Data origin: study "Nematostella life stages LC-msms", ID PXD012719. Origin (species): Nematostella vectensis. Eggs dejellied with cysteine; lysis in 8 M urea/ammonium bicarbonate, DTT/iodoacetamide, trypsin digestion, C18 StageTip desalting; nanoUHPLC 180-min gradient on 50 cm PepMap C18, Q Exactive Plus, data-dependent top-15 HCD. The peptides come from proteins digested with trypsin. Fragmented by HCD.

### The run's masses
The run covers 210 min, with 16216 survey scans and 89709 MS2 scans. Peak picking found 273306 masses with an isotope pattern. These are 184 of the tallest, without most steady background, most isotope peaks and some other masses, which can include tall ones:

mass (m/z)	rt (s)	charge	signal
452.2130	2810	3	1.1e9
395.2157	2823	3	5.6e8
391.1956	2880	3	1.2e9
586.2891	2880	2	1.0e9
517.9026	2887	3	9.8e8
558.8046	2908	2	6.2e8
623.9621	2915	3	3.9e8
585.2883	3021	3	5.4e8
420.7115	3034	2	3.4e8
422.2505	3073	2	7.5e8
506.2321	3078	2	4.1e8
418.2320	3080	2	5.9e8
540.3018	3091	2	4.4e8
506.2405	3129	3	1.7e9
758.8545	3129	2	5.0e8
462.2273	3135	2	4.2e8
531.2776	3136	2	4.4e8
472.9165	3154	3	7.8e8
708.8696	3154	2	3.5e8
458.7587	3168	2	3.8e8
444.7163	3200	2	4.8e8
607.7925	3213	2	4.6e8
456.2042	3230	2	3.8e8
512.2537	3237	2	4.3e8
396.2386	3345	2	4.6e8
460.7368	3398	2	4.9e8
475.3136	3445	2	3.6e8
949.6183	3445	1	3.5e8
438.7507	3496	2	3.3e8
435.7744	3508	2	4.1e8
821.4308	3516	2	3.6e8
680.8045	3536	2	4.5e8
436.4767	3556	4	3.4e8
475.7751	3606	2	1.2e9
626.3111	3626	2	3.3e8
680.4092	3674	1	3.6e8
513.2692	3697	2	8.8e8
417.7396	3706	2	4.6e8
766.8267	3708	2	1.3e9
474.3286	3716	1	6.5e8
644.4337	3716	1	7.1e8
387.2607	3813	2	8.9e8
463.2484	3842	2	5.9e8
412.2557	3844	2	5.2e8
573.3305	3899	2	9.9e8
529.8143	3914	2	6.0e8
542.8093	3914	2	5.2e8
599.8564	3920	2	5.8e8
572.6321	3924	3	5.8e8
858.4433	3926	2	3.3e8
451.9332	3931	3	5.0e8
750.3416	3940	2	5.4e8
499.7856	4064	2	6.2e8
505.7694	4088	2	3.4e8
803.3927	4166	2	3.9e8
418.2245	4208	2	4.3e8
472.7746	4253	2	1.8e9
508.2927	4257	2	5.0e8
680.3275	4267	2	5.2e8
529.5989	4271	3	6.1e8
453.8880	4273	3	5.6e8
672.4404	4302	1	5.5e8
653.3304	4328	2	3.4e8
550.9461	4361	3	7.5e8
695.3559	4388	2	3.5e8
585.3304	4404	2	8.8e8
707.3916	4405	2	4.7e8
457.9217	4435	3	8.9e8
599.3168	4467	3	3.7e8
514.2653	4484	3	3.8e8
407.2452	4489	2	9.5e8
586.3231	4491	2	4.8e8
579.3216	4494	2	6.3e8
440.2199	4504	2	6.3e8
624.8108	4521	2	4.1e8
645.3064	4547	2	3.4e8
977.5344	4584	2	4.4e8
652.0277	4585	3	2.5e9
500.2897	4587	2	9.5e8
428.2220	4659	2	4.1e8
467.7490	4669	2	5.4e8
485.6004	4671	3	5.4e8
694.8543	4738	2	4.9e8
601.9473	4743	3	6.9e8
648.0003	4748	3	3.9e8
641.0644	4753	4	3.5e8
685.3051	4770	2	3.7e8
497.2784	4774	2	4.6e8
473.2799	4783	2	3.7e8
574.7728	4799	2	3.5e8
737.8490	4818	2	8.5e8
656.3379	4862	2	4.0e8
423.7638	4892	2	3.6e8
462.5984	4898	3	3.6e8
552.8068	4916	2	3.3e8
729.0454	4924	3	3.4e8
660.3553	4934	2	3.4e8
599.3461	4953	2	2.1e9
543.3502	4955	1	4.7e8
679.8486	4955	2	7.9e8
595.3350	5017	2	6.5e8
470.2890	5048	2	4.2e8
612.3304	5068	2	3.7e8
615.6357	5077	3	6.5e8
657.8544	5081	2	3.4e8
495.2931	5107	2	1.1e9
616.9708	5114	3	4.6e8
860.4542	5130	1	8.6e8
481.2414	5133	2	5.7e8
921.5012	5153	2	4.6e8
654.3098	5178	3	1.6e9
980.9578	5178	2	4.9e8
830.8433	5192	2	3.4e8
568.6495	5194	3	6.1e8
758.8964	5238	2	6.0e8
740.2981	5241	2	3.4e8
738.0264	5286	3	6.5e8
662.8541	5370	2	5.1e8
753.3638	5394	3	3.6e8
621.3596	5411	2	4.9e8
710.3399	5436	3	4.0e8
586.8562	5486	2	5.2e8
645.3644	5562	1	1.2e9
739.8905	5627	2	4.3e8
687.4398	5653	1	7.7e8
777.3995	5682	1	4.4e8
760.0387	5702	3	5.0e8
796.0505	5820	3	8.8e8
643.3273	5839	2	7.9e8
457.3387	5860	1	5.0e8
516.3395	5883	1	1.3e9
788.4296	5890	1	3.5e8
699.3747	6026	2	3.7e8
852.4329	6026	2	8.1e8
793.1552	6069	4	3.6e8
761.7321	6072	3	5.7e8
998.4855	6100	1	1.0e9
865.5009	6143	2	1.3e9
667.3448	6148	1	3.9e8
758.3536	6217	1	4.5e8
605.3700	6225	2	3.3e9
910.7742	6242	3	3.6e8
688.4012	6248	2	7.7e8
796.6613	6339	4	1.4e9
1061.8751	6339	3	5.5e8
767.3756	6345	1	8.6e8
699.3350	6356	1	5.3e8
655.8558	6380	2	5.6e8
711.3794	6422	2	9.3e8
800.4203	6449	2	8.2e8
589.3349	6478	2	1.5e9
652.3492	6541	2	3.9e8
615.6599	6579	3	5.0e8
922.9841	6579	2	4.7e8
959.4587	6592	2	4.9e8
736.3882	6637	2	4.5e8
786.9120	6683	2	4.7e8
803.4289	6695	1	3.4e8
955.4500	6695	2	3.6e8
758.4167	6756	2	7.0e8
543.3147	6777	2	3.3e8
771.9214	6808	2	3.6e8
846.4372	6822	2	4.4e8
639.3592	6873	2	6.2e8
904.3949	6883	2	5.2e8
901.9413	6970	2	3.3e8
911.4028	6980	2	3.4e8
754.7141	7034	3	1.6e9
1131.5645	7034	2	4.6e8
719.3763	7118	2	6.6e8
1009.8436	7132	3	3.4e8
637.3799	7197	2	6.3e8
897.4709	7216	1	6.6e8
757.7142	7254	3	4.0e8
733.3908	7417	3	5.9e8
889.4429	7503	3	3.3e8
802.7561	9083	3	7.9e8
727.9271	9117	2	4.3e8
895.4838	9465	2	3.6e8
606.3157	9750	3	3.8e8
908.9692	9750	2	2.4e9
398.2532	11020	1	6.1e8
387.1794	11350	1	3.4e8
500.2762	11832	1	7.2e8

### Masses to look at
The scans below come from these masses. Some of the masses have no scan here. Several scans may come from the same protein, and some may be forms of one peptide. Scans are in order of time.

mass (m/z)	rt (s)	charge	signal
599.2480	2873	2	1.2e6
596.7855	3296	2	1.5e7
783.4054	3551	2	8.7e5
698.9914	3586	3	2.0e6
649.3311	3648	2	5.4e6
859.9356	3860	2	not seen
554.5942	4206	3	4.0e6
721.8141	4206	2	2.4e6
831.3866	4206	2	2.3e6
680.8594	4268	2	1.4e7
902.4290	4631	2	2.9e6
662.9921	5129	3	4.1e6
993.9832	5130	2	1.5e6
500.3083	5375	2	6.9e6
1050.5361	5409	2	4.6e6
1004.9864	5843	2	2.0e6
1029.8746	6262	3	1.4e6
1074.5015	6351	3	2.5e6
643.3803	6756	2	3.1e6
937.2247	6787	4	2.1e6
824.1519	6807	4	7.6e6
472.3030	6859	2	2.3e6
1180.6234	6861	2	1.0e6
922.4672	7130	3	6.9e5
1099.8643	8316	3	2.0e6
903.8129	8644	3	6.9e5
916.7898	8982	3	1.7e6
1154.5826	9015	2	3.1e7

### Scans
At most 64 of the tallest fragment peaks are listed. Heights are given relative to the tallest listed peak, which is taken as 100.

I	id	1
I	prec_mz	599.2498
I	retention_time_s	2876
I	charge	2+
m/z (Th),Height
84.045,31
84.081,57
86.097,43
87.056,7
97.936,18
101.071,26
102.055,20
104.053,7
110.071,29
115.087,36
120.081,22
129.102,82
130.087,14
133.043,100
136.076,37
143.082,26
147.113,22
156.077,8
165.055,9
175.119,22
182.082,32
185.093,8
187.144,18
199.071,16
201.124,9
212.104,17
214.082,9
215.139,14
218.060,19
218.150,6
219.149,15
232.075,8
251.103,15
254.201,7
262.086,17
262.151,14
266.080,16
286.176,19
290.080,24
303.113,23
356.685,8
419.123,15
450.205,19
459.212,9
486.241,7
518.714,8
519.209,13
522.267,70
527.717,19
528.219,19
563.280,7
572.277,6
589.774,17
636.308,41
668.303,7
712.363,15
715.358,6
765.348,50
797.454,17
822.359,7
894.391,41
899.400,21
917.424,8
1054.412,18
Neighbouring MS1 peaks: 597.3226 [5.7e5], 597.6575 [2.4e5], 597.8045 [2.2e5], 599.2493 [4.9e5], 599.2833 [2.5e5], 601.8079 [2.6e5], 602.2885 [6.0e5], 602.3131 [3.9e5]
Interpreted peaks: y1 +R = 175.12, y2 +S = 262.15, y4 +PY = 522.27, y5 +N = 636.31, y6 +E = 765.35, y7 +E = 894.39, y8 +C[+57.0215] = 1054.41, y8 2+ = 527.72, b2 +AA = 143.08, b3 +C[+57.0215] = 303.11, y8-H2O 2+ = 518.71, y8-NH3 2+ = 519.21, a2 = 115.09, int C[+57.0215]EE = 419.12, imm E-H2O = 84.05, imm N = 87.06, imm E = 102.06, imm C(cam) = 133.04, imm Y = 136.08, y8 2+ M+1 = 528.22
Proposed peptide: AAC[+57.0215]EENPYSR isolated at M+1, 0.90

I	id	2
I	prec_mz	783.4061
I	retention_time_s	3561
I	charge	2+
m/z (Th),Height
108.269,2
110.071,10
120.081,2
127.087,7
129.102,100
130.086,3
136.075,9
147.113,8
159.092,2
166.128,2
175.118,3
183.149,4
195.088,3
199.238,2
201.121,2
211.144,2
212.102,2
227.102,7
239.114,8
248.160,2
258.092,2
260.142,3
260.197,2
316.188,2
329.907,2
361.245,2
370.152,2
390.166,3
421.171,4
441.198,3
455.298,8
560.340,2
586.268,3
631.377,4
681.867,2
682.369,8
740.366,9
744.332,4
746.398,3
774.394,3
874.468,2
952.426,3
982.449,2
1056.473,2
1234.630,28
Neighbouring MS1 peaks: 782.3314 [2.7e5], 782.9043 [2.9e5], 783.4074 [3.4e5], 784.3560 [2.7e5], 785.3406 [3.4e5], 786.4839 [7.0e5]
Interpreted peaks: y1 +K = 147.11, y2 +L = 260.20, y3 +T = 361.25, y5 +AQ = 560.34, y6 +A = 631.38, y7 +D = 746.40, y11 = 1234.63, y12 2+ +K = 681.87, y1-H2O = 129.10, y1-NH3 = 130.09, prec-NH3 2+ = 774.39, int PEY = 390.17, imm Y = 136.08, y12 2+ M+1 = 682.37
Proposed peptide: AMKPEYVDAAQTLK isolated at M+1, 0.99

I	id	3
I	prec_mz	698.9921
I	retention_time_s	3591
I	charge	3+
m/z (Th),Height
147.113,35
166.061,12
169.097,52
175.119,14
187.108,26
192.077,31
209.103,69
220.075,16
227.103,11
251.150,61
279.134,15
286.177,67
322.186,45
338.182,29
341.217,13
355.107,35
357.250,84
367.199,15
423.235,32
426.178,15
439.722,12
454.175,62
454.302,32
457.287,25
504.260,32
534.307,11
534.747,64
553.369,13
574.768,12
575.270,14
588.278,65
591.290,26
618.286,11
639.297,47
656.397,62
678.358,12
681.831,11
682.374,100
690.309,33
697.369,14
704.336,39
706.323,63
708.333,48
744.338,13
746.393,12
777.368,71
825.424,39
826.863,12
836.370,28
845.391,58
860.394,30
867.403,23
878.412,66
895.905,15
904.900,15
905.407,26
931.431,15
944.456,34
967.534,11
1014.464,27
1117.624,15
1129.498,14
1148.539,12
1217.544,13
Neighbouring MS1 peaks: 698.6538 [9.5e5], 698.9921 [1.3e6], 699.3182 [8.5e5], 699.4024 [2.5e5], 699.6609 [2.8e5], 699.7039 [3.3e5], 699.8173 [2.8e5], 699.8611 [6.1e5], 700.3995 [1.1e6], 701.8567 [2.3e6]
Interpreted peaks: y1 +K = 147.11, y3 +YG = 367.20, y4 +H = 504.26, y6 +AE = 704.34, y7 +Y = 867.40, y8 +F = 1014.46, y9 +D = 1129.50, y14 2+ = 836.37, b2 +AH = 209.10, b3 +L = 322.19, b4 +T = 423.24, b8 2+ = 439.72, y2-NH3 = 187.11
Proposed peptide: AHLTPEQTSDFYAEHYGK isolated at M+1, 0.99

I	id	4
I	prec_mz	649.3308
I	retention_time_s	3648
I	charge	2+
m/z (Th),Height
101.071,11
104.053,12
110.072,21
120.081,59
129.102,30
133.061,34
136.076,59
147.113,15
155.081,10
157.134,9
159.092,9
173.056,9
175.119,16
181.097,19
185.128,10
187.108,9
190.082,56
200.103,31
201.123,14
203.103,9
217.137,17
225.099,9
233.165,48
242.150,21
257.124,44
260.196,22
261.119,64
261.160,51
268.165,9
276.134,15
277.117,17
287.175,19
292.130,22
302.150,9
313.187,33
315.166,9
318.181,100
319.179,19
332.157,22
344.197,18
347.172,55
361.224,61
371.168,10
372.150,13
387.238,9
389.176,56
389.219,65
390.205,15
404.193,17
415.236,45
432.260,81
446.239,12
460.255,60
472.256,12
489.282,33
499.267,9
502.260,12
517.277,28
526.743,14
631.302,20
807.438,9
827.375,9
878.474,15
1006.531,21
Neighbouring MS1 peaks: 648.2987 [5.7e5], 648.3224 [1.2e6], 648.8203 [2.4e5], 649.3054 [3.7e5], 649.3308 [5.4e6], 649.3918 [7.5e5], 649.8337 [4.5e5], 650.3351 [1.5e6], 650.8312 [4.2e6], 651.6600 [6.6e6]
Interpreted peaks: y1 +R = 175.12, y6 = 807.44, y7 +A = 878.47, y8 +Q = 1006.53, b2 +YQ = 292.13, imm Q = 101.07, imm Y = 136.08
Proposed peptide: YQQALQVYER, 0.60; else anything else, 0.40

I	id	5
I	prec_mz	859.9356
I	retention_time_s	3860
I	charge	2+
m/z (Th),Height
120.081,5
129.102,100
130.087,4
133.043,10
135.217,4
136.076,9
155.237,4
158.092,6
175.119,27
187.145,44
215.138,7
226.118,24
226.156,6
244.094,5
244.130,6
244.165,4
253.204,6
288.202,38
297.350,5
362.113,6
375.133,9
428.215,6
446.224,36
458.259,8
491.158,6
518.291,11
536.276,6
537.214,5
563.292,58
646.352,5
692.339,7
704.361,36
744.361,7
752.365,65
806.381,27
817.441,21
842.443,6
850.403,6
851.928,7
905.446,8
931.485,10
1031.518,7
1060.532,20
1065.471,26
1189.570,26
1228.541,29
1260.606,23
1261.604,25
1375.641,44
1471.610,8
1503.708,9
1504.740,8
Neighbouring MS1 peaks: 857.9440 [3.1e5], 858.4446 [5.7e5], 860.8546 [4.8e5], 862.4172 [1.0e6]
Interpreted peaks: y1 +R = 175.12, y2 +I = 288.20, y4 +TE = 518.29, y6 +GE = 704.36, y7 +L = 817.44, y8 +N = 931.49, y9 +E = 1060.53, y10 +E = 1189.57, y11 +A = 1260.61, y12 +D = 1375.64, y13 +K = 1503.71, y13 2+ = 752.37, b2 +TL = 215.14, b4 +KD = 458.26, b10 2+ = 536.28, y1-NH3 = 158.09, a2 = 187.15, int EN = 244.09, int KD = 244.13, y11 M+1 = 1261.60
Proposed peptide: TLKDAEENLGETEIR isolated at M+1, 0.99

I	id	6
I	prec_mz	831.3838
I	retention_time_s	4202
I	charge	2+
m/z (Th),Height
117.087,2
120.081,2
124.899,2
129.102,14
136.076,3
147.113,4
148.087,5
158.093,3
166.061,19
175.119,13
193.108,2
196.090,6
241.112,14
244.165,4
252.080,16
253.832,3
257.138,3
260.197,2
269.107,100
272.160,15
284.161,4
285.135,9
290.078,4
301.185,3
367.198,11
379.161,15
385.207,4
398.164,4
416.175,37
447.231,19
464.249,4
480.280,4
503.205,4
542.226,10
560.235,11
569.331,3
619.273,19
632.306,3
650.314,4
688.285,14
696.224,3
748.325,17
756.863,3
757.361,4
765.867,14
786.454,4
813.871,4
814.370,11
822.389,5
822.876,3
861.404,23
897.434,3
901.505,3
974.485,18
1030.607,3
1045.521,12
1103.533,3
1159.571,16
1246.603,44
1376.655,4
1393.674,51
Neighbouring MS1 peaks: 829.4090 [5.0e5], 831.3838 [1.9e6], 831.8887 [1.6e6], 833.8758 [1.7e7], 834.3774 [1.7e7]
Interpreted peaks: y1 +R = 175.12, y4 +NTG = 447.23, y6 +GD = 619.27, y7 +E = 748.33, y8 +L = 861.40, y9 +L = 974.49, y10 +A = 1045.52, y11 +N = 1159.57, y12 +S = 1246.60, y13 +F = 1393.67, y14 2+ +H = 765.87, b2 +MH = 269.11, b3 +F = 416.18, b4 +S = 503.21, b6 +NA = 688.29, y1-NH3 = 158.09, y13-NH3 = 1376.66, y14-H2O 2+ = 756.86, y14-NH3 2+ = 757.36, b3-H2O = 398.16, b8-NH3 = 897.43, a2 = 241.11, prec-H2O 2+ = 822.39, prec-NH3 2+ = 822.88, int HF-CO = 257.14, int HF = 285.14, imm F = 120.08
Proposed peptide: MHFSNALLEGDNTGR, 0.90

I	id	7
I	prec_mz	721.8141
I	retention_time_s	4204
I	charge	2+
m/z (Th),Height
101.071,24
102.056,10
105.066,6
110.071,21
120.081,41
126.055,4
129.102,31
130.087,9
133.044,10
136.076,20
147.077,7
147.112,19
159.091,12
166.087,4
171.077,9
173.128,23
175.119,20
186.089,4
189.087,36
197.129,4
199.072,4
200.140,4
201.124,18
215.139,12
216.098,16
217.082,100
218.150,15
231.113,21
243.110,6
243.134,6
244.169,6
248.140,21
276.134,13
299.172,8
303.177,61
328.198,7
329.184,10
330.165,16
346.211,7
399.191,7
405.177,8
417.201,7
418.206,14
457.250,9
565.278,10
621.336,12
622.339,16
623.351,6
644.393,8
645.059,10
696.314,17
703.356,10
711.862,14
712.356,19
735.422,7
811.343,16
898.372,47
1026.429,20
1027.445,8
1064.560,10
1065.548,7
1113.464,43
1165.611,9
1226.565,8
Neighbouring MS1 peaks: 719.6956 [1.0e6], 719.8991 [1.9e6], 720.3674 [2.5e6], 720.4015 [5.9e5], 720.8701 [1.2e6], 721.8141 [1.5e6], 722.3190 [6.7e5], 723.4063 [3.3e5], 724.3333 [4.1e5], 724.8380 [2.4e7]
Interpreted peaks: y1 +R = 175.12, y2 +Q = 303.18, y3 +D = 418.21, y4 +F = 565.28, y5 +M = 696.31, y6 +D = 811.34, y7 +S = 898.37, y8 +Q = 1026.43, y9 +S = 1113.46, y10 +L = 1226.57, b2 +SE = 217.08, b3 +L = 330.17, b4 +S = 417.20, b2-H2O = 199.07, b4-H2O = 399.19, a2 = 189.09, int LS-CO = 173.13, int LS = 201.12, int EL-CO = 215.14, int SQ = 216.10, int EL = 243.13, int LSQ = 329.18, imm Q = 101.07, imm E = 102.06, imm F = 120.08
Proposed peptide: SELSQSDMFDQR, 0.99

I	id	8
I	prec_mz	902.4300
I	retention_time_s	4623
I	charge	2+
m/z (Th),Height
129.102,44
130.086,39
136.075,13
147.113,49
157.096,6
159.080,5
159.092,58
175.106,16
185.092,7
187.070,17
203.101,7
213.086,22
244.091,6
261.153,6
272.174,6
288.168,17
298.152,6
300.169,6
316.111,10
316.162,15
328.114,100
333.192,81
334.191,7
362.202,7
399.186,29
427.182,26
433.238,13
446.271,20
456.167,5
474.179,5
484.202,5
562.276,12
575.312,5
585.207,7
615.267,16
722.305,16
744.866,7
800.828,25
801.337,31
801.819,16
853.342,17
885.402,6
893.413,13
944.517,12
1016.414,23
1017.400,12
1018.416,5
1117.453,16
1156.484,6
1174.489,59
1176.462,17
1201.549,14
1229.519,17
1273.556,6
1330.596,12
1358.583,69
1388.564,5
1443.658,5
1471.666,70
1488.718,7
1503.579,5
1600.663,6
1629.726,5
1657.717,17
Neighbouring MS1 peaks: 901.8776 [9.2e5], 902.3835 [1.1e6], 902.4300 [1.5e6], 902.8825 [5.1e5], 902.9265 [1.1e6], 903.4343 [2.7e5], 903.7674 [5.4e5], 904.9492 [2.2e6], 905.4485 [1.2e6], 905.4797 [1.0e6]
Interpreted peaks: y1 +K = 147.11, y2 +W = 333.19, y3 +I = 446.27, y4 +E = 575.31, y7 +RNV = 944.52, y13 = 1488.72, y13 2+ = 744.87, b2 +[+42.0106]-SG = 187.07, b3 +E = 316.11, b5 +GT = 474.18, b10 = 1016.41, b12 +NV = 1229.52, b12 2+ = 615.27, b13 +E = 1358.58, b14 +I = 1471.67, b15 +W = 1657.72, y1-H2O = 129.10, y1-NH3 = 130.09, y2-NH3 = 316.16, b5-H2O = 456.17, b6-H2O = 585.21, a2 = 159.08, a14 = 1443.66, a15 = 1629.73, prec-H2O 2+ = 893.41, int GEG = 244.09, int IW-CO = 272.17, int IW = 300.17, imm W = 159.09
Proposed peptide: [+42.0106]-SGEGTEAADRNVEIWK, 0.99

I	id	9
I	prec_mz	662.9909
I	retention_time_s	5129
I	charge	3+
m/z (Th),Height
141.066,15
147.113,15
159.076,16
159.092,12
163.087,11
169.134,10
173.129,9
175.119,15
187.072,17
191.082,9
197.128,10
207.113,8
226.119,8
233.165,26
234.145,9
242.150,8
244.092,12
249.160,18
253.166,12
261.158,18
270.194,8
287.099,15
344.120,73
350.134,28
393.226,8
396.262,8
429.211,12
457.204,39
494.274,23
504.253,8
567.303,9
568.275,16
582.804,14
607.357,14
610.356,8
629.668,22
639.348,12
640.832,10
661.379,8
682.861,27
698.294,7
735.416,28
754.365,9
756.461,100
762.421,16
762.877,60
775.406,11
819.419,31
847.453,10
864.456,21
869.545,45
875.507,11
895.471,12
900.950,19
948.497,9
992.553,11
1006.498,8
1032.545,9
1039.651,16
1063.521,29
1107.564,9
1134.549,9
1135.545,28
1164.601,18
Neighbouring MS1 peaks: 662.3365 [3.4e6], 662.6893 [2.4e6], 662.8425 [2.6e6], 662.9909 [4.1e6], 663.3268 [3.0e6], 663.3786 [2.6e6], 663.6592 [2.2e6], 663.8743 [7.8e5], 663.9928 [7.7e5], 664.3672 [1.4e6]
Interpreted peaks: y1 +R = 175.12, y3 +AF = 393.23, y4 +T = 494.27, y5 +I = 607.36, y7 +GA = 735.42, y8 +E = 864.46, y9 +K = 992.55, y11 +GD = 1164.60, y11 2+ = 582.80, y12 2+ +I = 639.35, y13 2+ +S = 682.86, y14 2+ +C[+57.0215] = 762.88, y15 2+ +L = 819.42, y16 2+ +Y = 900.95, b2 +GE = 187.07, b3 +Y = 350.13, y14-NH3 2+ = 754.37, a2 = 159.08, int GAI = 242.15
Proposed peptide: GEYLC[+57.0215]SIGDKEGAITAFR, 0.99

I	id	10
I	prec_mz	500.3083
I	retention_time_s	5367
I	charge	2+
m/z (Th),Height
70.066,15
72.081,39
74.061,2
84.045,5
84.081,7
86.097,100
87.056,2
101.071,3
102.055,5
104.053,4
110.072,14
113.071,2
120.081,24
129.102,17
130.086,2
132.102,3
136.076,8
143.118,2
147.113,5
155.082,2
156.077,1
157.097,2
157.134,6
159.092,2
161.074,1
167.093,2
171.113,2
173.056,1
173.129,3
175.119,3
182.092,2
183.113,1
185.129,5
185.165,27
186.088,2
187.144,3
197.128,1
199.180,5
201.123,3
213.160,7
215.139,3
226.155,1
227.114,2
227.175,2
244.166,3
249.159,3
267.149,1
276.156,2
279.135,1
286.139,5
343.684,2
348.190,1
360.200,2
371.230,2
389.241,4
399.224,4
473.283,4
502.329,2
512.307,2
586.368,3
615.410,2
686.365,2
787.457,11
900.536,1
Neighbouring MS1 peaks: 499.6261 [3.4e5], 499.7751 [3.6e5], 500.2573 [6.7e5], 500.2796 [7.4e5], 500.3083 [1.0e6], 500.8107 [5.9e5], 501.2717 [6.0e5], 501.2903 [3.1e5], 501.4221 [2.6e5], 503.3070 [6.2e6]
Interpreted peaks: y1 +K = 147.11, y2 +E = 276.16, y3 +L = 389.24, y4 +L = 502.33, y5 +I = 615.41, y7 +GD = 787.46, y8 +L = 900.54, b2 +VL = 213.16, y1-H2O = 129.10, y1-NH3 = 130.09, y3-H2O = 371.23, a2 = 185.17, int LG-CO = 143.12, int LG = 171.11, int GD = 173.06, int IL-CO = 199.18, int IL = 227.18, int LGD = 286.14, int LGDI = 399.22, imm V = 72.08, imm E-H2O = 84.05, imm K-NH3 = 84.08, imm L/I = 86.10, imm E = 102.06
Proposed peptide: VLGDILLEK, 0.99

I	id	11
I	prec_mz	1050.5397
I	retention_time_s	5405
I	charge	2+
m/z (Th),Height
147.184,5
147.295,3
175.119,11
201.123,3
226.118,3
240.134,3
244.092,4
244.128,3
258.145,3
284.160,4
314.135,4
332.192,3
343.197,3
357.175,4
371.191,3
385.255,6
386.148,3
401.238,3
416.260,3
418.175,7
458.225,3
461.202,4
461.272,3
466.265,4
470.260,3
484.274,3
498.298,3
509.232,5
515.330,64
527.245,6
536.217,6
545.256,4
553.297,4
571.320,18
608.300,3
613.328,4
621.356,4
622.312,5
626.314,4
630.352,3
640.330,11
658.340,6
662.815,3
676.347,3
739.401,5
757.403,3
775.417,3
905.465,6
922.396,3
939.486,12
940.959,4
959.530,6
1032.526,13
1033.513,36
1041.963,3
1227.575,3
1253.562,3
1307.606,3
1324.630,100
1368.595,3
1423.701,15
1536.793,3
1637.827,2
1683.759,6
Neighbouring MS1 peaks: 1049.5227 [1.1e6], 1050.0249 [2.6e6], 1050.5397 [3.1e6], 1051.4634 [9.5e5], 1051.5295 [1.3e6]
Interpreted peaks: y1 +R = 175.12, y3 +PI = 385.26, y5 +GE = 571.32, y9 = 939.49, y11 +C[+57.0215]Q = 1227.58, y12 +P = 1324.63, y12 2+ = 662.82, y13 +V = 1423.70, y14 +L = 1536.79, y15 +T = 1637.83, b7 = 676.35, b8 +V = 775.42, y12-NH3 = 1307.61, b3-H2O = 244.09, b4-H2O = 357.18, b6-H2O = 545.26, b7-H2O = 658.34, b8-H2O = 757.40, int SI = 201.12, int QP = 226.12, int PC[+57.0215]Q = 386.15, int STLV = 401.24
Proposed peptide: SSSISTLVPC[+57.0215]QPGVDGEPIR isolated at M+1, 0.90

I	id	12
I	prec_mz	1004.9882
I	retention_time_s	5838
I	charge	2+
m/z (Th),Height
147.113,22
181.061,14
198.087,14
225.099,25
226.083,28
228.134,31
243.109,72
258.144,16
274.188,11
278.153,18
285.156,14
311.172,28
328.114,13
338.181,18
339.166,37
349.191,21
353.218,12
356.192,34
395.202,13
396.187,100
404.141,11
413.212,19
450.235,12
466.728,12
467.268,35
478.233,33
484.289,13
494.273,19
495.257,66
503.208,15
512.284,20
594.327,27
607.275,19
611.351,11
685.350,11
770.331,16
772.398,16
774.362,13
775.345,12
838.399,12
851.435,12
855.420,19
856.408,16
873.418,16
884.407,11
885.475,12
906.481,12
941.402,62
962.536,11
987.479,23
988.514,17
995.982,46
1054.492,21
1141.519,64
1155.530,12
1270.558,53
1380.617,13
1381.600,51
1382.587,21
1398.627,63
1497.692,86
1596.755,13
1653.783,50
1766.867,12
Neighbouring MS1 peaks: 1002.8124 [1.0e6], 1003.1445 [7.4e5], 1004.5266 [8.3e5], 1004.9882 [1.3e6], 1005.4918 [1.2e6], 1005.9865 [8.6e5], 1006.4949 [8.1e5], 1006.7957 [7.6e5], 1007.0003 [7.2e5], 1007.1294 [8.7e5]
Interpreted peaks: y1 +K = 147.11, y2 +M = 278.15, y3 +A = 349.19, y4 +E = 478.23, y5 +E = 607.28, y6 +Y = 770.33, y8 +GN = 941.40, y9 +L = 1054.49, y10 +S = 1141.52, y11 +E = 1270.56, y12 +Q = 1398.63, y13 +V = 1497.69, y14 +V = 1596.76, y15 +G = 1653.78, y16 +I = 1766.87, b2 +QN = 243.11, b3 +I = 356.19, b4 +G = 413.21, b5 +V = 512.28, b6 +V = 611.35, y12-H2O = 1380.62, y12-NH3 = 1381.60, b2-H2O = 225.10, b2-NH3 = 226.08, b3-H2O = 338.18, b3-NH3 = 339.17, b4-H2O = 395.20, b4-NH3 = 396.19, b5-H2O = 494.27, b5-NH3 = 495.26, b6-NH3 = 594.33, b8-NH3 = 851.44, a5 = 484.29, prec-H2O 2+ = 995.98, int NI = 228.13, int SLG = 258.14, int NIG = 285.16
Proposed peptide: QNIGVVQESLGNYEEAMK, 0.99

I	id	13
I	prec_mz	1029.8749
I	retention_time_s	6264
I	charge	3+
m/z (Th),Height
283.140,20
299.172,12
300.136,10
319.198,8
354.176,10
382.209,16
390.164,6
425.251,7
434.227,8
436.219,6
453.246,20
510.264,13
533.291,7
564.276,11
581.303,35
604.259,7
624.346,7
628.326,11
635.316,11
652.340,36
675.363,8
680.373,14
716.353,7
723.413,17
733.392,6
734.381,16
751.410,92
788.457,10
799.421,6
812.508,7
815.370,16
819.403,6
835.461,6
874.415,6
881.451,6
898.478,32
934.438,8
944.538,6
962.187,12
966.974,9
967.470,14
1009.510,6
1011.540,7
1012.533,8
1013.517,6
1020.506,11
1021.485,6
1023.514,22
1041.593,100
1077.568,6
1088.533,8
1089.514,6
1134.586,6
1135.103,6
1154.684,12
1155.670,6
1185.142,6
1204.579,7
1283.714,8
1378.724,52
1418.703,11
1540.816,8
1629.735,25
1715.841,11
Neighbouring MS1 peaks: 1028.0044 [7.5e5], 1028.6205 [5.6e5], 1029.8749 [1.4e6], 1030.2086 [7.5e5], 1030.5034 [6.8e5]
Interpreted peaks: y3 +ATK = 319.20, y4 +D = 434.23, y5 +V = 533.29, y7 +AA = 675.36, y8 +L = 788.46, y10 +GV = 944.54, y11 +P = 1041.59, y12 +I = 1154.68, y13 +E = 1283.71, y15 +EQ = 1540.82, y22 2+ = 1134.59, y26 2+ = 1378.72, y27 3+ +K = 962.19, b7 = 819.40, b8 +D = 934.44, b11 +AAQ = 1204.58, b13 +TL = 1418.70, b17 2+ = 966.97, b18 2+ +I = 1023.51, int PEY = 390.16, int PEYVD = 604.26, b17 2+ M+1 = 967.47
Proposed peptide: AMKPEYVDAAQTLKEQEIPGVLAAVDATK isolated at M+1, 0.99

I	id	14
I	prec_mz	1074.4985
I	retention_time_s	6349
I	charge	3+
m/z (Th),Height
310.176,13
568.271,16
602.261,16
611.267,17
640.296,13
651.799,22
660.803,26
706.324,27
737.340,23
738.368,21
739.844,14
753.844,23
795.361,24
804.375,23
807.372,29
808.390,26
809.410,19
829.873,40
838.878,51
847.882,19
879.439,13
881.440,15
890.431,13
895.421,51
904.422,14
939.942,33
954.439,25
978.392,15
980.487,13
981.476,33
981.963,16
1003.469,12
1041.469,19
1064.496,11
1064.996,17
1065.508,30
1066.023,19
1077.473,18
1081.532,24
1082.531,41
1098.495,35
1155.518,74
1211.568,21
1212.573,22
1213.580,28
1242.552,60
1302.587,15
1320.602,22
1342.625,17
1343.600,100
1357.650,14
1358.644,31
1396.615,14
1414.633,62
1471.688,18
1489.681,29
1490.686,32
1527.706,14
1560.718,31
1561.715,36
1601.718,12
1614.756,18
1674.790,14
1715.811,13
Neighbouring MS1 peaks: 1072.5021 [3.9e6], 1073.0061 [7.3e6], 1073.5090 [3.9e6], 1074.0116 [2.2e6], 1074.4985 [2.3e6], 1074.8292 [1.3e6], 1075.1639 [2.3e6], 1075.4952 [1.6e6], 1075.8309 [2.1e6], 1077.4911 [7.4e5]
Interpreted peaks: no assignments
Proposed peptide: none found

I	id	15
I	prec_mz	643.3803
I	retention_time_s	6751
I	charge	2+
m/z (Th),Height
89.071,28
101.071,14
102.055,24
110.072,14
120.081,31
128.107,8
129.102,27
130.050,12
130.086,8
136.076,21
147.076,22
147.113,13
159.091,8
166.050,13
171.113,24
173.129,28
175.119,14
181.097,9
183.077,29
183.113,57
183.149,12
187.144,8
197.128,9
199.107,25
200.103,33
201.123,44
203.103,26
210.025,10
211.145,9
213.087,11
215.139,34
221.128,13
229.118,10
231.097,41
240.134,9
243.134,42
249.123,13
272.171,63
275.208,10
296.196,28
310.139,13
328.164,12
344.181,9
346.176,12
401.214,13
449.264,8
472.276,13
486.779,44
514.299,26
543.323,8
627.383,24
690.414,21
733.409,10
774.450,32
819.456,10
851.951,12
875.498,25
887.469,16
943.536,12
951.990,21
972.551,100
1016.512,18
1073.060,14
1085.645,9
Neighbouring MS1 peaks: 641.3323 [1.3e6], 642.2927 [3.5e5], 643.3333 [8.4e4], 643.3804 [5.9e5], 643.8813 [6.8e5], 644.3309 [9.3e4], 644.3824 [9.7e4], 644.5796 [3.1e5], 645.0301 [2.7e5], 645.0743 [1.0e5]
Interpreted peaks: y1 +R = 175.12, y2 +P = 272.17, y3 +E = 401.21, y4 +L = 514.30, y5 +I = 627.38, y6 +F = 774.45, y7 +T = 875.50, y8 +P = 972.55, y8 2+ = 486.78, y9 +L = 1085.65, y9 2+ = 543.32, b2 +VT = 201.12, b2-H2O = 183.11, b3-H2O = 296.20, a2 = 173.13, int PT-CO = 171.11, int PT-H2O = 181.10, int LP-CO = 183.15, int TL-CO = 187.14, int TL-H2O = 197.13, int PT = 199.11, int LP = 211.15, int TL = 215.14, int TF-CO = 221.13, int LE = 243.13, int TF = 249.12, int PTF-H2O = 328.16, int PTF = 346.18, imm E = 102.06, imm F = 120.08
Proposed peptide: VTLPTFILEPR, 0.99

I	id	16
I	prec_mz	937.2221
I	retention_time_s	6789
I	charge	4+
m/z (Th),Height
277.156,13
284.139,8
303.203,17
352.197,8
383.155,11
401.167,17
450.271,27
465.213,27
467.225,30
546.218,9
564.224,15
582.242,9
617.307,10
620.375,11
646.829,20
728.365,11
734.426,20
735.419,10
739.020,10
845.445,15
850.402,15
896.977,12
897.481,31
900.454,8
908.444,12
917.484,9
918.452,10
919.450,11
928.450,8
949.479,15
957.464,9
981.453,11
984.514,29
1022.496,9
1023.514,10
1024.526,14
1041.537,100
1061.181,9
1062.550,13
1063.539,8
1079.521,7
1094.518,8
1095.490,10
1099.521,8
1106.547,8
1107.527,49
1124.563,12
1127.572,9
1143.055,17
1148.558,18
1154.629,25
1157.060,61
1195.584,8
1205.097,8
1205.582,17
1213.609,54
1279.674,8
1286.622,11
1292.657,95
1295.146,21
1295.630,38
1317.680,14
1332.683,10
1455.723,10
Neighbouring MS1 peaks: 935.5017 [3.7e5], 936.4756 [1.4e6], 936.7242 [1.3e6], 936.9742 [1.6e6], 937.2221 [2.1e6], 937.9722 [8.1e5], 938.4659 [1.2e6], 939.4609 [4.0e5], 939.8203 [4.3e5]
Interpreted peaks: y3 +VGK = 303.20, y4 +F = 450.27, y6 +GL = 620.38, y7 +N = 734.43, y8 +Y = 897.48, y9 +S = 984.51, y10 +G = 1041.54, y11 +L = 1154.63, y12 +Y = 1317.68, b3 +TLH = 352.20, b4 +D = 467.23, b8 = 850.40, b9 +V = 949.48, b10 +I = 1062.55, b12 2+ +NG = 617.31, b13 +V = 1332.68, b18 2+ = 957.46, b21 2+ +ENG = 1107.53, b22 2+ +V = 1157.06, b23 2+ +L = 1213.61, b24 2+ +Y = 1295.15, y10-H2O = 1023.51, y10-NH3 = 1024.53, b22-NH3 2+ = 1148.56, b23-NH3 2+ = 1205.10, b24-NH3 2+ = 1286.62, int LY = 277.16
Proposed peptide: TLHDPTGQVINGVSEVHEENGVLYLGSYNGLFVGK isolated at M+3, 0.95; else TLHDPTGQVINGVSEVHEEN[+0.9840]GVLYLGSYNGLFVGK isolated at M+2, 0.05
The 1 Da shift has two readings: isotope or deamidation.

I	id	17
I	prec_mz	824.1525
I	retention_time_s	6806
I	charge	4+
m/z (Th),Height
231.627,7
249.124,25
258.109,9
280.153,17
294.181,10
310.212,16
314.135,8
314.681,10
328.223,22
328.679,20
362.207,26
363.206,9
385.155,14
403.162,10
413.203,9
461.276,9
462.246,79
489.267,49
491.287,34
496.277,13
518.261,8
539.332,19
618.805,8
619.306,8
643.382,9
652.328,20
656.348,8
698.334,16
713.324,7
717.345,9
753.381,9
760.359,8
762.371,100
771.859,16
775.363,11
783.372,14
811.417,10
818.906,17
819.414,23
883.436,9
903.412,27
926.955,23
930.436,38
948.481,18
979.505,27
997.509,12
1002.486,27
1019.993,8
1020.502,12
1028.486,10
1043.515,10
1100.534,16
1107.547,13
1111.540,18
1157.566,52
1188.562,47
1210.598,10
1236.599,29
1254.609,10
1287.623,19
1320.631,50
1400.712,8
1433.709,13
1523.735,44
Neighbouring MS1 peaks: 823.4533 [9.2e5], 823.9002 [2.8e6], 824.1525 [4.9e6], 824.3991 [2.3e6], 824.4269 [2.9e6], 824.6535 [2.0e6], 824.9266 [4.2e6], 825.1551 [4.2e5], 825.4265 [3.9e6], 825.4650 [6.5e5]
Interpreted peaks: y2 +FK = 294.18, y4 +TT = 496.28, y6 +SD = 698.33, y7 +L = 811.42, y8 +H = 948.48, y9 +Y = 1111.54, y10 +V = 1210.60, y13 +PSE = 1523.74, y13 2+ = 762.37, y14 2+ +I = 818.91, y15 2+ +E = 883.44, y16 2+ +S = 926.96, y17 2+ +W = 1019.99, b9 = 997.51, b11 +QE = 1254.61, b4-H2O = 462.25, b4-H2O 2+ = 231.63, b5-H2O 2+ = 280.15, b6-H2O = 656.35, b6-H2O 2+ = 328.68, b9-H2O = 979.51, b10-H2O = 1107.55, b11-H2O = 1236.60, b11-H2O 2+ = 618.81, int TF = 249.12, int EQ = 258.11, int PSE = 314.14, int EWS = 403.16, int PSEV = 413.20, int PPPPE = 518.26, int PSEVYH = 713.32, b11-H2O 2+ M+1 = 619.31, y14 2+ M+1 = 819.41, y17 2+ M+1 = 1020.50
Proposed peptide: EPPRPPPPEQEWSEIPSEVYHLSDTTFK isolated at M+1, 0.90

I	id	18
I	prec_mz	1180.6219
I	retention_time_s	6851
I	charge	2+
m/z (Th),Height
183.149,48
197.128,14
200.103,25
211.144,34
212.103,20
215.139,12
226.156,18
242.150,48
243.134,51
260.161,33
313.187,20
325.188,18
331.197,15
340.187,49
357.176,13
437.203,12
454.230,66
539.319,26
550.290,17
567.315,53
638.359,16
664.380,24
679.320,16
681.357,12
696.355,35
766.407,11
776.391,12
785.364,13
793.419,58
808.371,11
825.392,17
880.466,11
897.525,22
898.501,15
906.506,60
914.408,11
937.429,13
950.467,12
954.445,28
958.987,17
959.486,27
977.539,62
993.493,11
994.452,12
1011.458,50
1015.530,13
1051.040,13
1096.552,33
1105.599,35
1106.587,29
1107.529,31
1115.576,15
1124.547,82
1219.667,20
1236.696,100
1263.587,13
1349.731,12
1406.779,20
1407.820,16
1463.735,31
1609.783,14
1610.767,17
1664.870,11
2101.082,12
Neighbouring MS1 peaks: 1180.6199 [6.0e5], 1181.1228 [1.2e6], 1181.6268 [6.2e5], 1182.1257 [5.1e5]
Interpreted peaks: y2 +QL = 260.16, y3 +A = 331.20, y11 = 1236.70, y15 = 1664.87, b2 +PI = 211.14, b3 +E = 340.19, b4 +N = 454.23, b5 +L = 567.32, b6 +E = 696.36, b7 +E = 825.39, b8 +E = 954.45, b9 +G = 1011.46, b10 +L = 1124.55, b13 +PKN = 1463.74, b17 2+ = 958.99, b18 2+ +L = 1015.53, b19 +A = 2101.08, b19 2+ = 1051.04, y2-H2O = 242.15, y2-NH3 = 243.13, y3-H2O = 313.19, y8-NH3 = 880.47, y11-NH3 = 1219.67, b4-NH3 = 437.20, b5-NH3 = 550.29, b7-NH3 = 808.37, b10-NH3 = 1107.53, b17-NH3 2+ = 950.47, a2 = 183.15, a5 = 539.32, a10 = 1096.55, int AQ = 200.10, int NP = 212.10, int PK = 226.16, int PNL = 325.19, int IEN = 357.18, int PKNPNL = 664.38, b17 2+ M+1 = 959.49
Proposed peptide: PIENLEEEGLPKNPNLELAQL, 0.99

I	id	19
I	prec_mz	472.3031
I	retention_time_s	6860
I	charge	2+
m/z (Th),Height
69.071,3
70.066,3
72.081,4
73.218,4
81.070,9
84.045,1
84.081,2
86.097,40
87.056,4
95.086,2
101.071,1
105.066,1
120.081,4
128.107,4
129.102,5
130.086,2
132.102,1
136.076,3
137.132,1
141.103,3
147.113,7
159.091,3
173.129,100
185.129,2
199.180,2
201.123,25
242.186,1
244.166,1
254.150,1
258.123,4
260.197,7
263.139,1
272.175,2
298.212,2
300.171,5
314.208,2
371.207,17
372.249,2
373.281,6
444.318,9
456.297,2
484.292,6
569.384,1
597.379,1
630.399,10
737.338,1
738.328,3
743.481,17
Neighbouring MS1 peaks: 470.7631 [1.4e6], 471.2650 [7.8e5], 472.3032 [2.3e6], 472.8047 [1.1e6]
Interpreted peaks: y1 +K = 147.11, y2 +L = 260.20, y3 +L = 373.28, y4 +A = 444.32, y5 +W = 630.40, y6 +L = 743.48, b2 +SI = 201.12, b3 +L = 314.21, y1-H2O = 129.10, y1-NH3 = 130.09, y2-H2O = 242.19, a2 = 173.13, int AL = 185.13, int WA = 258.12, int LW-CO = 272.18, int ALL = 298.21, int LW = 300.17, int LWA = 371.21, int ILWA = 484.29, imm K-NH3 = 84.08, imm L/I = 86.10, imm W = 159.09
Proposed peptide: SILWALLK, 0.99

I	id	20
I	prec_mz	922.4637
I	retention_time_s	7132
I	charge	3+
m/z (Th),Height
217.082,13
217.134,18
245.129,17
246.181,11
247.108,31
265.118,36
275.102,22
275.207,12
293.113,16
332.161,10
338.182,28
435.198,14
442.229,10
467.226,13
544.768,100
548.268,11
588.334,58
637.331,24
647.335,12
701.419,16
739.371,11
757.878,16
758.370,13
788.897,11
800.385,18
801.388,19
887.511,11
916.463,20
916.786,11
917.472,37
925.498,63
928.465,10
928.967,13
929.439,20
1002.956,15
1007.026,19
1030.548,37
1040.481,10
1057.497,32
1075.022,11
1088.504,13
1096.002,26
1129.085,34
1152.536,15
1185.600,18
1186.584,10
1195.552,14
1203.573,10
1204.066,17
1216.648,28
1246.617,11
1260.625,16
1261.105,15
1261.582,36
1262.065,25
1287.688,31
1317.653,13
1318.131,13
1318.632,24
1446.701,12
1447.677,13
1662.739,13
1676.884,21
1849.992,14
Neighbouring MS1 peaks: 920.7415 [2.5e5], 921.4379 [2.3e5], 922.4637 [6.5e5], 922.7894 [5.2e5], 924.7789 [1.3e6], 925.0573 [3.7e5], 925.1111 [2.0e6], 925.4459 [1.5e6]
Interpreted peaks: no assignments
Proposed peptide: no peptide assigned

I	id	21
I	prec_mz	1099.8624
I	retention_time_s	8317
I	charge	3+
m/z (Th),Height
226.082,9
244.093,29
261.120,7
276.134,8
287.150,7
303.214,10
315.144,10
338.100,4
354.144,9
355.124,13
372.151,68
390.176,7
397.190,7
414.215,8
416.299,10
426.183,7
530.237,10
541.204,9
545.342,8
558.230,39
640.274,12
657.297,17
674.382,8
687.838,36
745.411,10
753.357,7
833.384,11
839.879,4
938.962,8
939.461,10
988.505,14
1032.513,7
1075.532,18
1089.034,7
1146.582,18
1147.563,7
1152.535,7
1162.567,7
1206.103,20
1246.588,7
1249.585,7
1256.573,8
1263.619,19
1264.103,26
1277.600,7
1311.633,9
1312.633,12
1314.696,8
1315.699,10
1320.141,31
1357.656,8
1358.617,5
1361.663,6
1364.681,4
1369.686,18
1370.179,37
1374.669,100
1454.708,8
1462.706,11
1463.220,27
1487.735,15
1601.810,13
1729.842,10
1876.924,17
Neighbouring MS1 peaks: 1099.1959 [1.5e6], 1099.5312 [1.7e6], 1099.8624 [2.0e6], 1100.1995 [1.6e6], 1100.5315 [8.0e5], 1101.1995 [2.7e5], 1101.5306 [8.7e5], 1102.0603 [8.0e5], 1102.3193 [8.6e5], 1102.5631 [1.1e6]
Interpreted peaks: y2 +RK = 303.21, y3 +I = 416.30, y4 +E = 545.34, y5 +E = 674.38, y6 +A = 745.41, y8 +NE = 988.51, y9 +S = 1075.53, y10 +A = 1146.58, y11 +M = 1277.60, y12 +P = 1374.67, y12 2+ = 687.84, y13 +L = 1487.74, y14 +N = 1601.81, y15 +Q = 1729.84, y16 +F = 1876.92, y16 2+ = 938.96, y19 2+ +NSV = 1089.03, y20 2+ +F = 1162.57, y21 2+ +S = 1206.10, y22 2+ +D = 1263.62, y23 2+ +L = 1320.14, y24 2+ +V = 1369.69, y25 2+ +W = 1462.71, b2 +NE = 244.09, b3 +Q = 372.15, b4 +W = 558.23, b5 +V = 657.30, y12-NH3 = 1357.66, y23-NH3 2+ = 1311.63, b2-H2O = 226.08, b3-H2O = 354.14, b3-NH3 = 355.12, b4-NH3 = 541.20, b5-NH3 = 640.27, b6-NH3 = 753.36, a4 = 530.24, int FQ = 276.13, int QW-CO = 287.15, int QW = 315.14, int FQN = 390.18, int QWV = 414.22, y16 2+ M+1 = 939.46, y24 2+ M+1 = 1370.18, y25 2+ M+1 = 1463.22
Proposed peptide: NEQWVLDSFNSVFQNLPMASNEAEEIRK isolated at M+2, 0.99

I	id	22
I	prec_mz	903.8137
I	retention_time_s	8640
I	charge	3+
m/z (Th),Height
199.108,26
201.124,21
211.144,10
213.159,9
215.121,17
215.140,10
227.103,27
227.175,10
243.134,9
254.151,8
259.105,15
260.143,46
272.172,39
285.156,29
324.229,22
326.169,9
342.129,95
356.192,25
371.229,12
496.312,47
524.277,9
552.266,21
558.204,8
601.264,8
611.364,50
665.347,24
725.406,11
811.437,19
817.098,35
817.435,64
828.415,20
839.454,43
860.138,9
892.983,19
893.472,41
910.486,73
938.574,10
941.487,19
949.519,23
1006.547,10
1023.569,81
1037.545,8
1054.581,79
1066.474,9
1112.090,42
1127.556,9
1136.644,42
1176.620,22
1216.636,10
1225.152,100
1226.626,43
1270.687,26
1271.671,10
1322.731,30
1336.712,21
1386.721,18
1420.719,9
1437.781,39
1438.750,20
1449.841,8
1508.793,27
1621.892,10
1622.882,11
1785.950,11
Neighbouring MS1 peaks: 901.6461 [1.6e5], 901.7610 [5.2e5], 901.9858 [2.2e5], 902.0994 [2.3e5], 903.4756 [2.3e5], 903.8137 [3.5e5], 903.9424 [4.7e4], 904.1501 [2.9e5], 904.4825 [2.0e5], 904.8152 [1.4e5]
Interpreted peaks: y2 +PR = 272.17, y5 +PNK = 611.36, y6 +N = 725.41, y7 +N = 839.45, y8 +A = 910.49, y9 +I = 1023.57, y10 +L = 1136.64, y11 +W = 1322.73, y12 +D = 1437.78, y13 +A = 1508.79, y14 +L = 1621.89, y14 2+ = 811.44, y15 2+ +Y = 892.98, y16 2+ +L = 949.52, y18 2+ +PI = 1054.58, y19 2+ +D = 1112.09, y20 2+ +E = 1176.62, y21 2+ +P = 1225.15, y21 3+ = 817.10, b2 +MK = 260.14, b5 +PED = 601.26, b11 = 1271.67, b12 +D = 1386.72, y8-NH3 = 893.47, y9-NH3 = 1006.55, y12-NH3 = 1420.72, y21-NH3 2+ = 1216.64, int PE-CO = 199.11, int PI = 211.14, int PE = 227.10, int IL = 227.18, int PIL = 324.23, int DPI = 326.17, int PED = 342.13, int PEDPI = 552.27, int PEDPIL = 665.35, y21 3+ M+1 = 817.44, y14 M+1 = 1622.88
Proposed peptide: MKPEDPILYLADWLIANNPNKPR isolated at M+1, 0.99

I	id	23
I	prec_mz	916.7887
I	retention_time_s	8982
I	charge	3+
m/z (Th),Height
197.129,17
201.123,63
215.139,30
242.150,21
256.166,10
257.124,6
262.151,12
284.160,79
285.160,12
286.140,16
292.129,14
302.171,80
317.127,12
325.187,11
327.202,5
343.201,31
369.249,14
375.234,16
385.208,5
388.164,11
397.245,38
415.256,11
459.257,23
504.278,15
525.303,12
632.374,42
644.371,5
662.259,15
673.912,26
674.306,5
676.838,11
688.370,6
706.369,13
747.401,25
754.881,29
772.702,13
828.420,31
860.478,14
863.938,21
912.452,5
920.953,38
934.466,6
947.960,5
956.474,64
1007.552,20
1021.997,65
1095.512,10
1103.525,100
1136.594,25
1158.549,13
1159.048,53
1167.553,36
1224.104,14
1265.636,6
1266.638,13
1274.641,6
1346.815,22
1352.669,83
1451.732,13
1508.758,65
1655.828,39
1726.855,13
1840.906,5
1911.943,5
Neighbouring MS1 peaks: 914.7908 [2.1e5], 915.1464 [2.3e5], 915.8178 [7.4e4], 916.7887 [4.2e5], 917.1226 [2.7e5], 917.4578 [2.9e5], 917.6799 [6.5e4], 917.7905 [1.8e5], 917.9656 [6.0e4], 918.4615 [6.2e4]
Interpreted peaks: y2 +SR = 262.15, y3 +L = 375.23, y4 +E = 504.28, y5 +K = 632.37, y6 +D = 747.40, y7 +I = 860.48, y8 +F = 1007.55, y9 +E = 1136.59, y10 +E = 1265.64, y11 +S = 1352.67, y11 2+ = 676.84, y12 +V = 1451.73, y13 +G = 1508.76, y13 2+ = 754.88, y14 +F = 1655.83, y14 2+ = 828.42, y15 +A = 1726.86, y15 2+ = 863.94, y16 +N = 1840.91, y16 2+ = 920.95, y17 +A = 1911.94, y17 2+ = 956.47, y18 2+ +M = 1022.00, y19 2+ +Y = 1103.53, y20 2+ +Q = 1167.55, y21 2+ +L = 1224.10, b2 +SL = 201.12, b3 +T = 302.17, b4 +L = 415.26, b6 +QY = 706.37, y16-NH3 2+ = 912.45, y17-NH3 2+ = 947.96, y20-H2O 2+ = 1158.55, y20-NH3 2+ = 1159.05, b3-H2O = 284.16, b4-H2O = 397.25, b5-H2O = 525.30, b6-H2O = 688.37, int LT-H2O = 197.13, int LT = 215.14, int LQ = 242.15, int ANA = 257.12, int QY = 292.13, int MAN = 317.13, int MANA = 388.16
Proposed peptide: SLTLQYMANAFGVSEEFIDKELSR, 0.99

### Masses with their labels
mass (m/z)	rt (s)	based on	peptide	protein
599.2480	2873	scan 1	AAC[+57.0215]EENPYSR isolated at M+1	Oxysterol-binding protein (A7SK18)
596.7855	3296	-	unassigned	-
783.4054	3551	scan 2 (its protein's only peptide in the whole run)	AMKPEYVDAAQTLK isolated at M+1	Thioredoxin domain-containing protein (A7S4E6) (rests on one peptide)
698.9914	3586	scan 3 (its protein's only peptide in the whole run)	AHLTPEQTSDFYAEHYGK isolated at M+1	Nucleoside diphosphate kinase homolog 5 (A7SAT1) (rests on one peptide)
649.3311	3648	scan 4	YQQALQVYER (uncertain)	a variant or close relative of CHAT domain-containing protein (A7S2Q6), if the peptide is right
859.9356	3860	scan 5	TLKDAEENLGETEIR isolated at M+1	26S proteasome non-ATPase regulatory subunit 6 (A7SZN8)
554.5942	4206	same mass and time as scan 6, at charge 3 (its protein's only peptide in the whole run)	MHFSNALLEGDNTGR	Strictosidine synthase conserved region domain-containing protein (A7RZV5) (rests on one peptide)
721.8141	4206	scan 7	SELSQSDMFDQR	Eukaryotic peptide chain release factor subunit 1 (A7S428)
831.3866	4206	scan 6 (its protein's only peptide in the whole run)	MHFSNALLEGDNTGR	Strictosidine synthase conserved region domain-containing protein (A7RZV5) (rests on one peptide)
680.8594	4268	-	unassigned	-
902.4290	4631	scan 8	[+42.0106]-SGEGTEAADRNVEIWK	Eukaryotic peptide chain release factor subunit 1 (A7S428)
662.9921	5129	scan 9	GEYLC[+57.0215]SIGDKEGAITAFR	26S proteasome non-ATPase regulatory subunit 6 (A7SZN8)
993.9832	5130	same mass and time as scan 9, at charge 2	GEYLC[+57.0215]SIGDKEGAITAFR	26S proteasome non-ATPase regulatory subunit 6 (A7SZN8)
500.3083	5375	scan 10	VLGDILLEK	CHAT domain-containing protein (A7S2Q6)
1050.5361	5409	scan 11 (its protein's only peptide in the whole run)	SSSISTLVPC[+57.0215]QPGVDGEPIR isolated at M+1	Strictosidine synthase conserved region domain-containing protein (A7RZV5) (rests on one peptide)
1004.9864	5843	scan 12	QNIGVVQESLGNYEEAMK	CHAT domain-containing protein (A7S2Q6)
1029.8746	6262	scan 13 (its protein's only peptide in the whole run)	AMKPEYVDAAQTLKEQEIPGVLAAVDATK isolated at M+1	Thioredoxin domain-containing protein (A7S4E6) (rests on one peptide)
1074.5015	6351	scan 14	unassigned	-
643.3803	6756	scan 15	VTLPTFILEPR	Oxysterol-binding protein (A7SK18)
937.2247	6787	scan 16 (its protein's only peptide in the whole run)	TLHDPTGQVINGVSEVHEENGVLYLGSYNGLFVGK isolated at M+3	Strictosidine synthase conserved region domain-containing protein (A7RZV5) (rests on one peptide)
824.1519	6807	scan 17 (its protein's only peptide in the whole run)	EPPRPPPPEQEWSEIPSEVYHLSDTTFK isolated at M+1	Thioredoxin domain-containing protein (A7S4E6) (rests on one peptide)
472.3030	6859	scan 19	SILWALLK	Oxysterol-binding protein (A7SK18)
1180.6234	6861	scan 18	PIENLEEEGLPKNPNLELAQL	26S proteasome non-ATPase regulatory subunit 6 (A7SZN8)
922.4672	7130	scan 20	unassigned	-
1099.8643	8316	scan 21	NEQWVLDSFNSVFQNLPMASNEAEEIRK isolated at M+2	CHAT domain-containing protein (A7S2Q6)
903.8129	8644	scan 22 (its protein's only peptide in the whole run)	MKPEDPILYLADWLIANNPNKPR isolated at M+1	Nucleoside diphosphate kinase homolog 5 (A7SAT1) (rests on one peptide)
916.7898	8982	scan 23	SLTLQYMANAFGVSEEFIDKELSR	26S proteasome non-ATPase regulatory subunit 6 (A7SZN8)
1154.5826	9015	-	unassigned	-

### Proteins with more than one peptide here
- Scans 1, 15 and 19: 3 peptides of Oxysterol-binding protein (NEMVEDRAFT_v1g50345, A7SK18). These scans cover residues 242-249, 260-270 and 289-298 of its 625 residues.
- Scans 2, 13 and 17: 3 peptides of Thioredoxin domain-containing protein (NEMVEDRAFT_v1g104241, A7S4E6). These scans cover residues 275-303 and 348-375 of its 473 residues.
- Scans 3 and 22: 2 peptides of Nucleoside diphosphate kinase homolog 5 (NEMVEDRAFT_v1g244029, A7SAT1). These scans cover residues 52-69 and 184-206 of its 219 residues.
- Scans 5, 9, 18 and 23: 4 peptides of 26S proteasome non-ATPase regulatory subunit 6 (NEMVEDRAFT_v1g195005, A7SZN8). These scans cover residues 2-22, 87-101, 108-125 and 313-336 of its 389 residues.
- Scans 6, 11 and 16: 3 peptides of Strictosidine synthase conserved region domain-containing protein (NEMVEDRAFT_v1g99165, A7RZV5). These scans cover residues 134-153, 178-192 and 329-363 of its 366 residues.
- Scans 7 and 8: 2 peptides of Eukaryotic peptide chain release factor subunit 1 (NEMVEDRAFT_v1g185421, A7S428). These scans cover residues 2-17 and 235-246 of its 438 residues.
- Scans 10, 12 and 21: 3 peptides of CHAT domain-containing protein (NEMVEDRAFT_v1g242448, A7S2Q6). These scans cover residues 162-179, 600-608 and 988-1015 of its 1194 residues. Scan 4 may belong here too.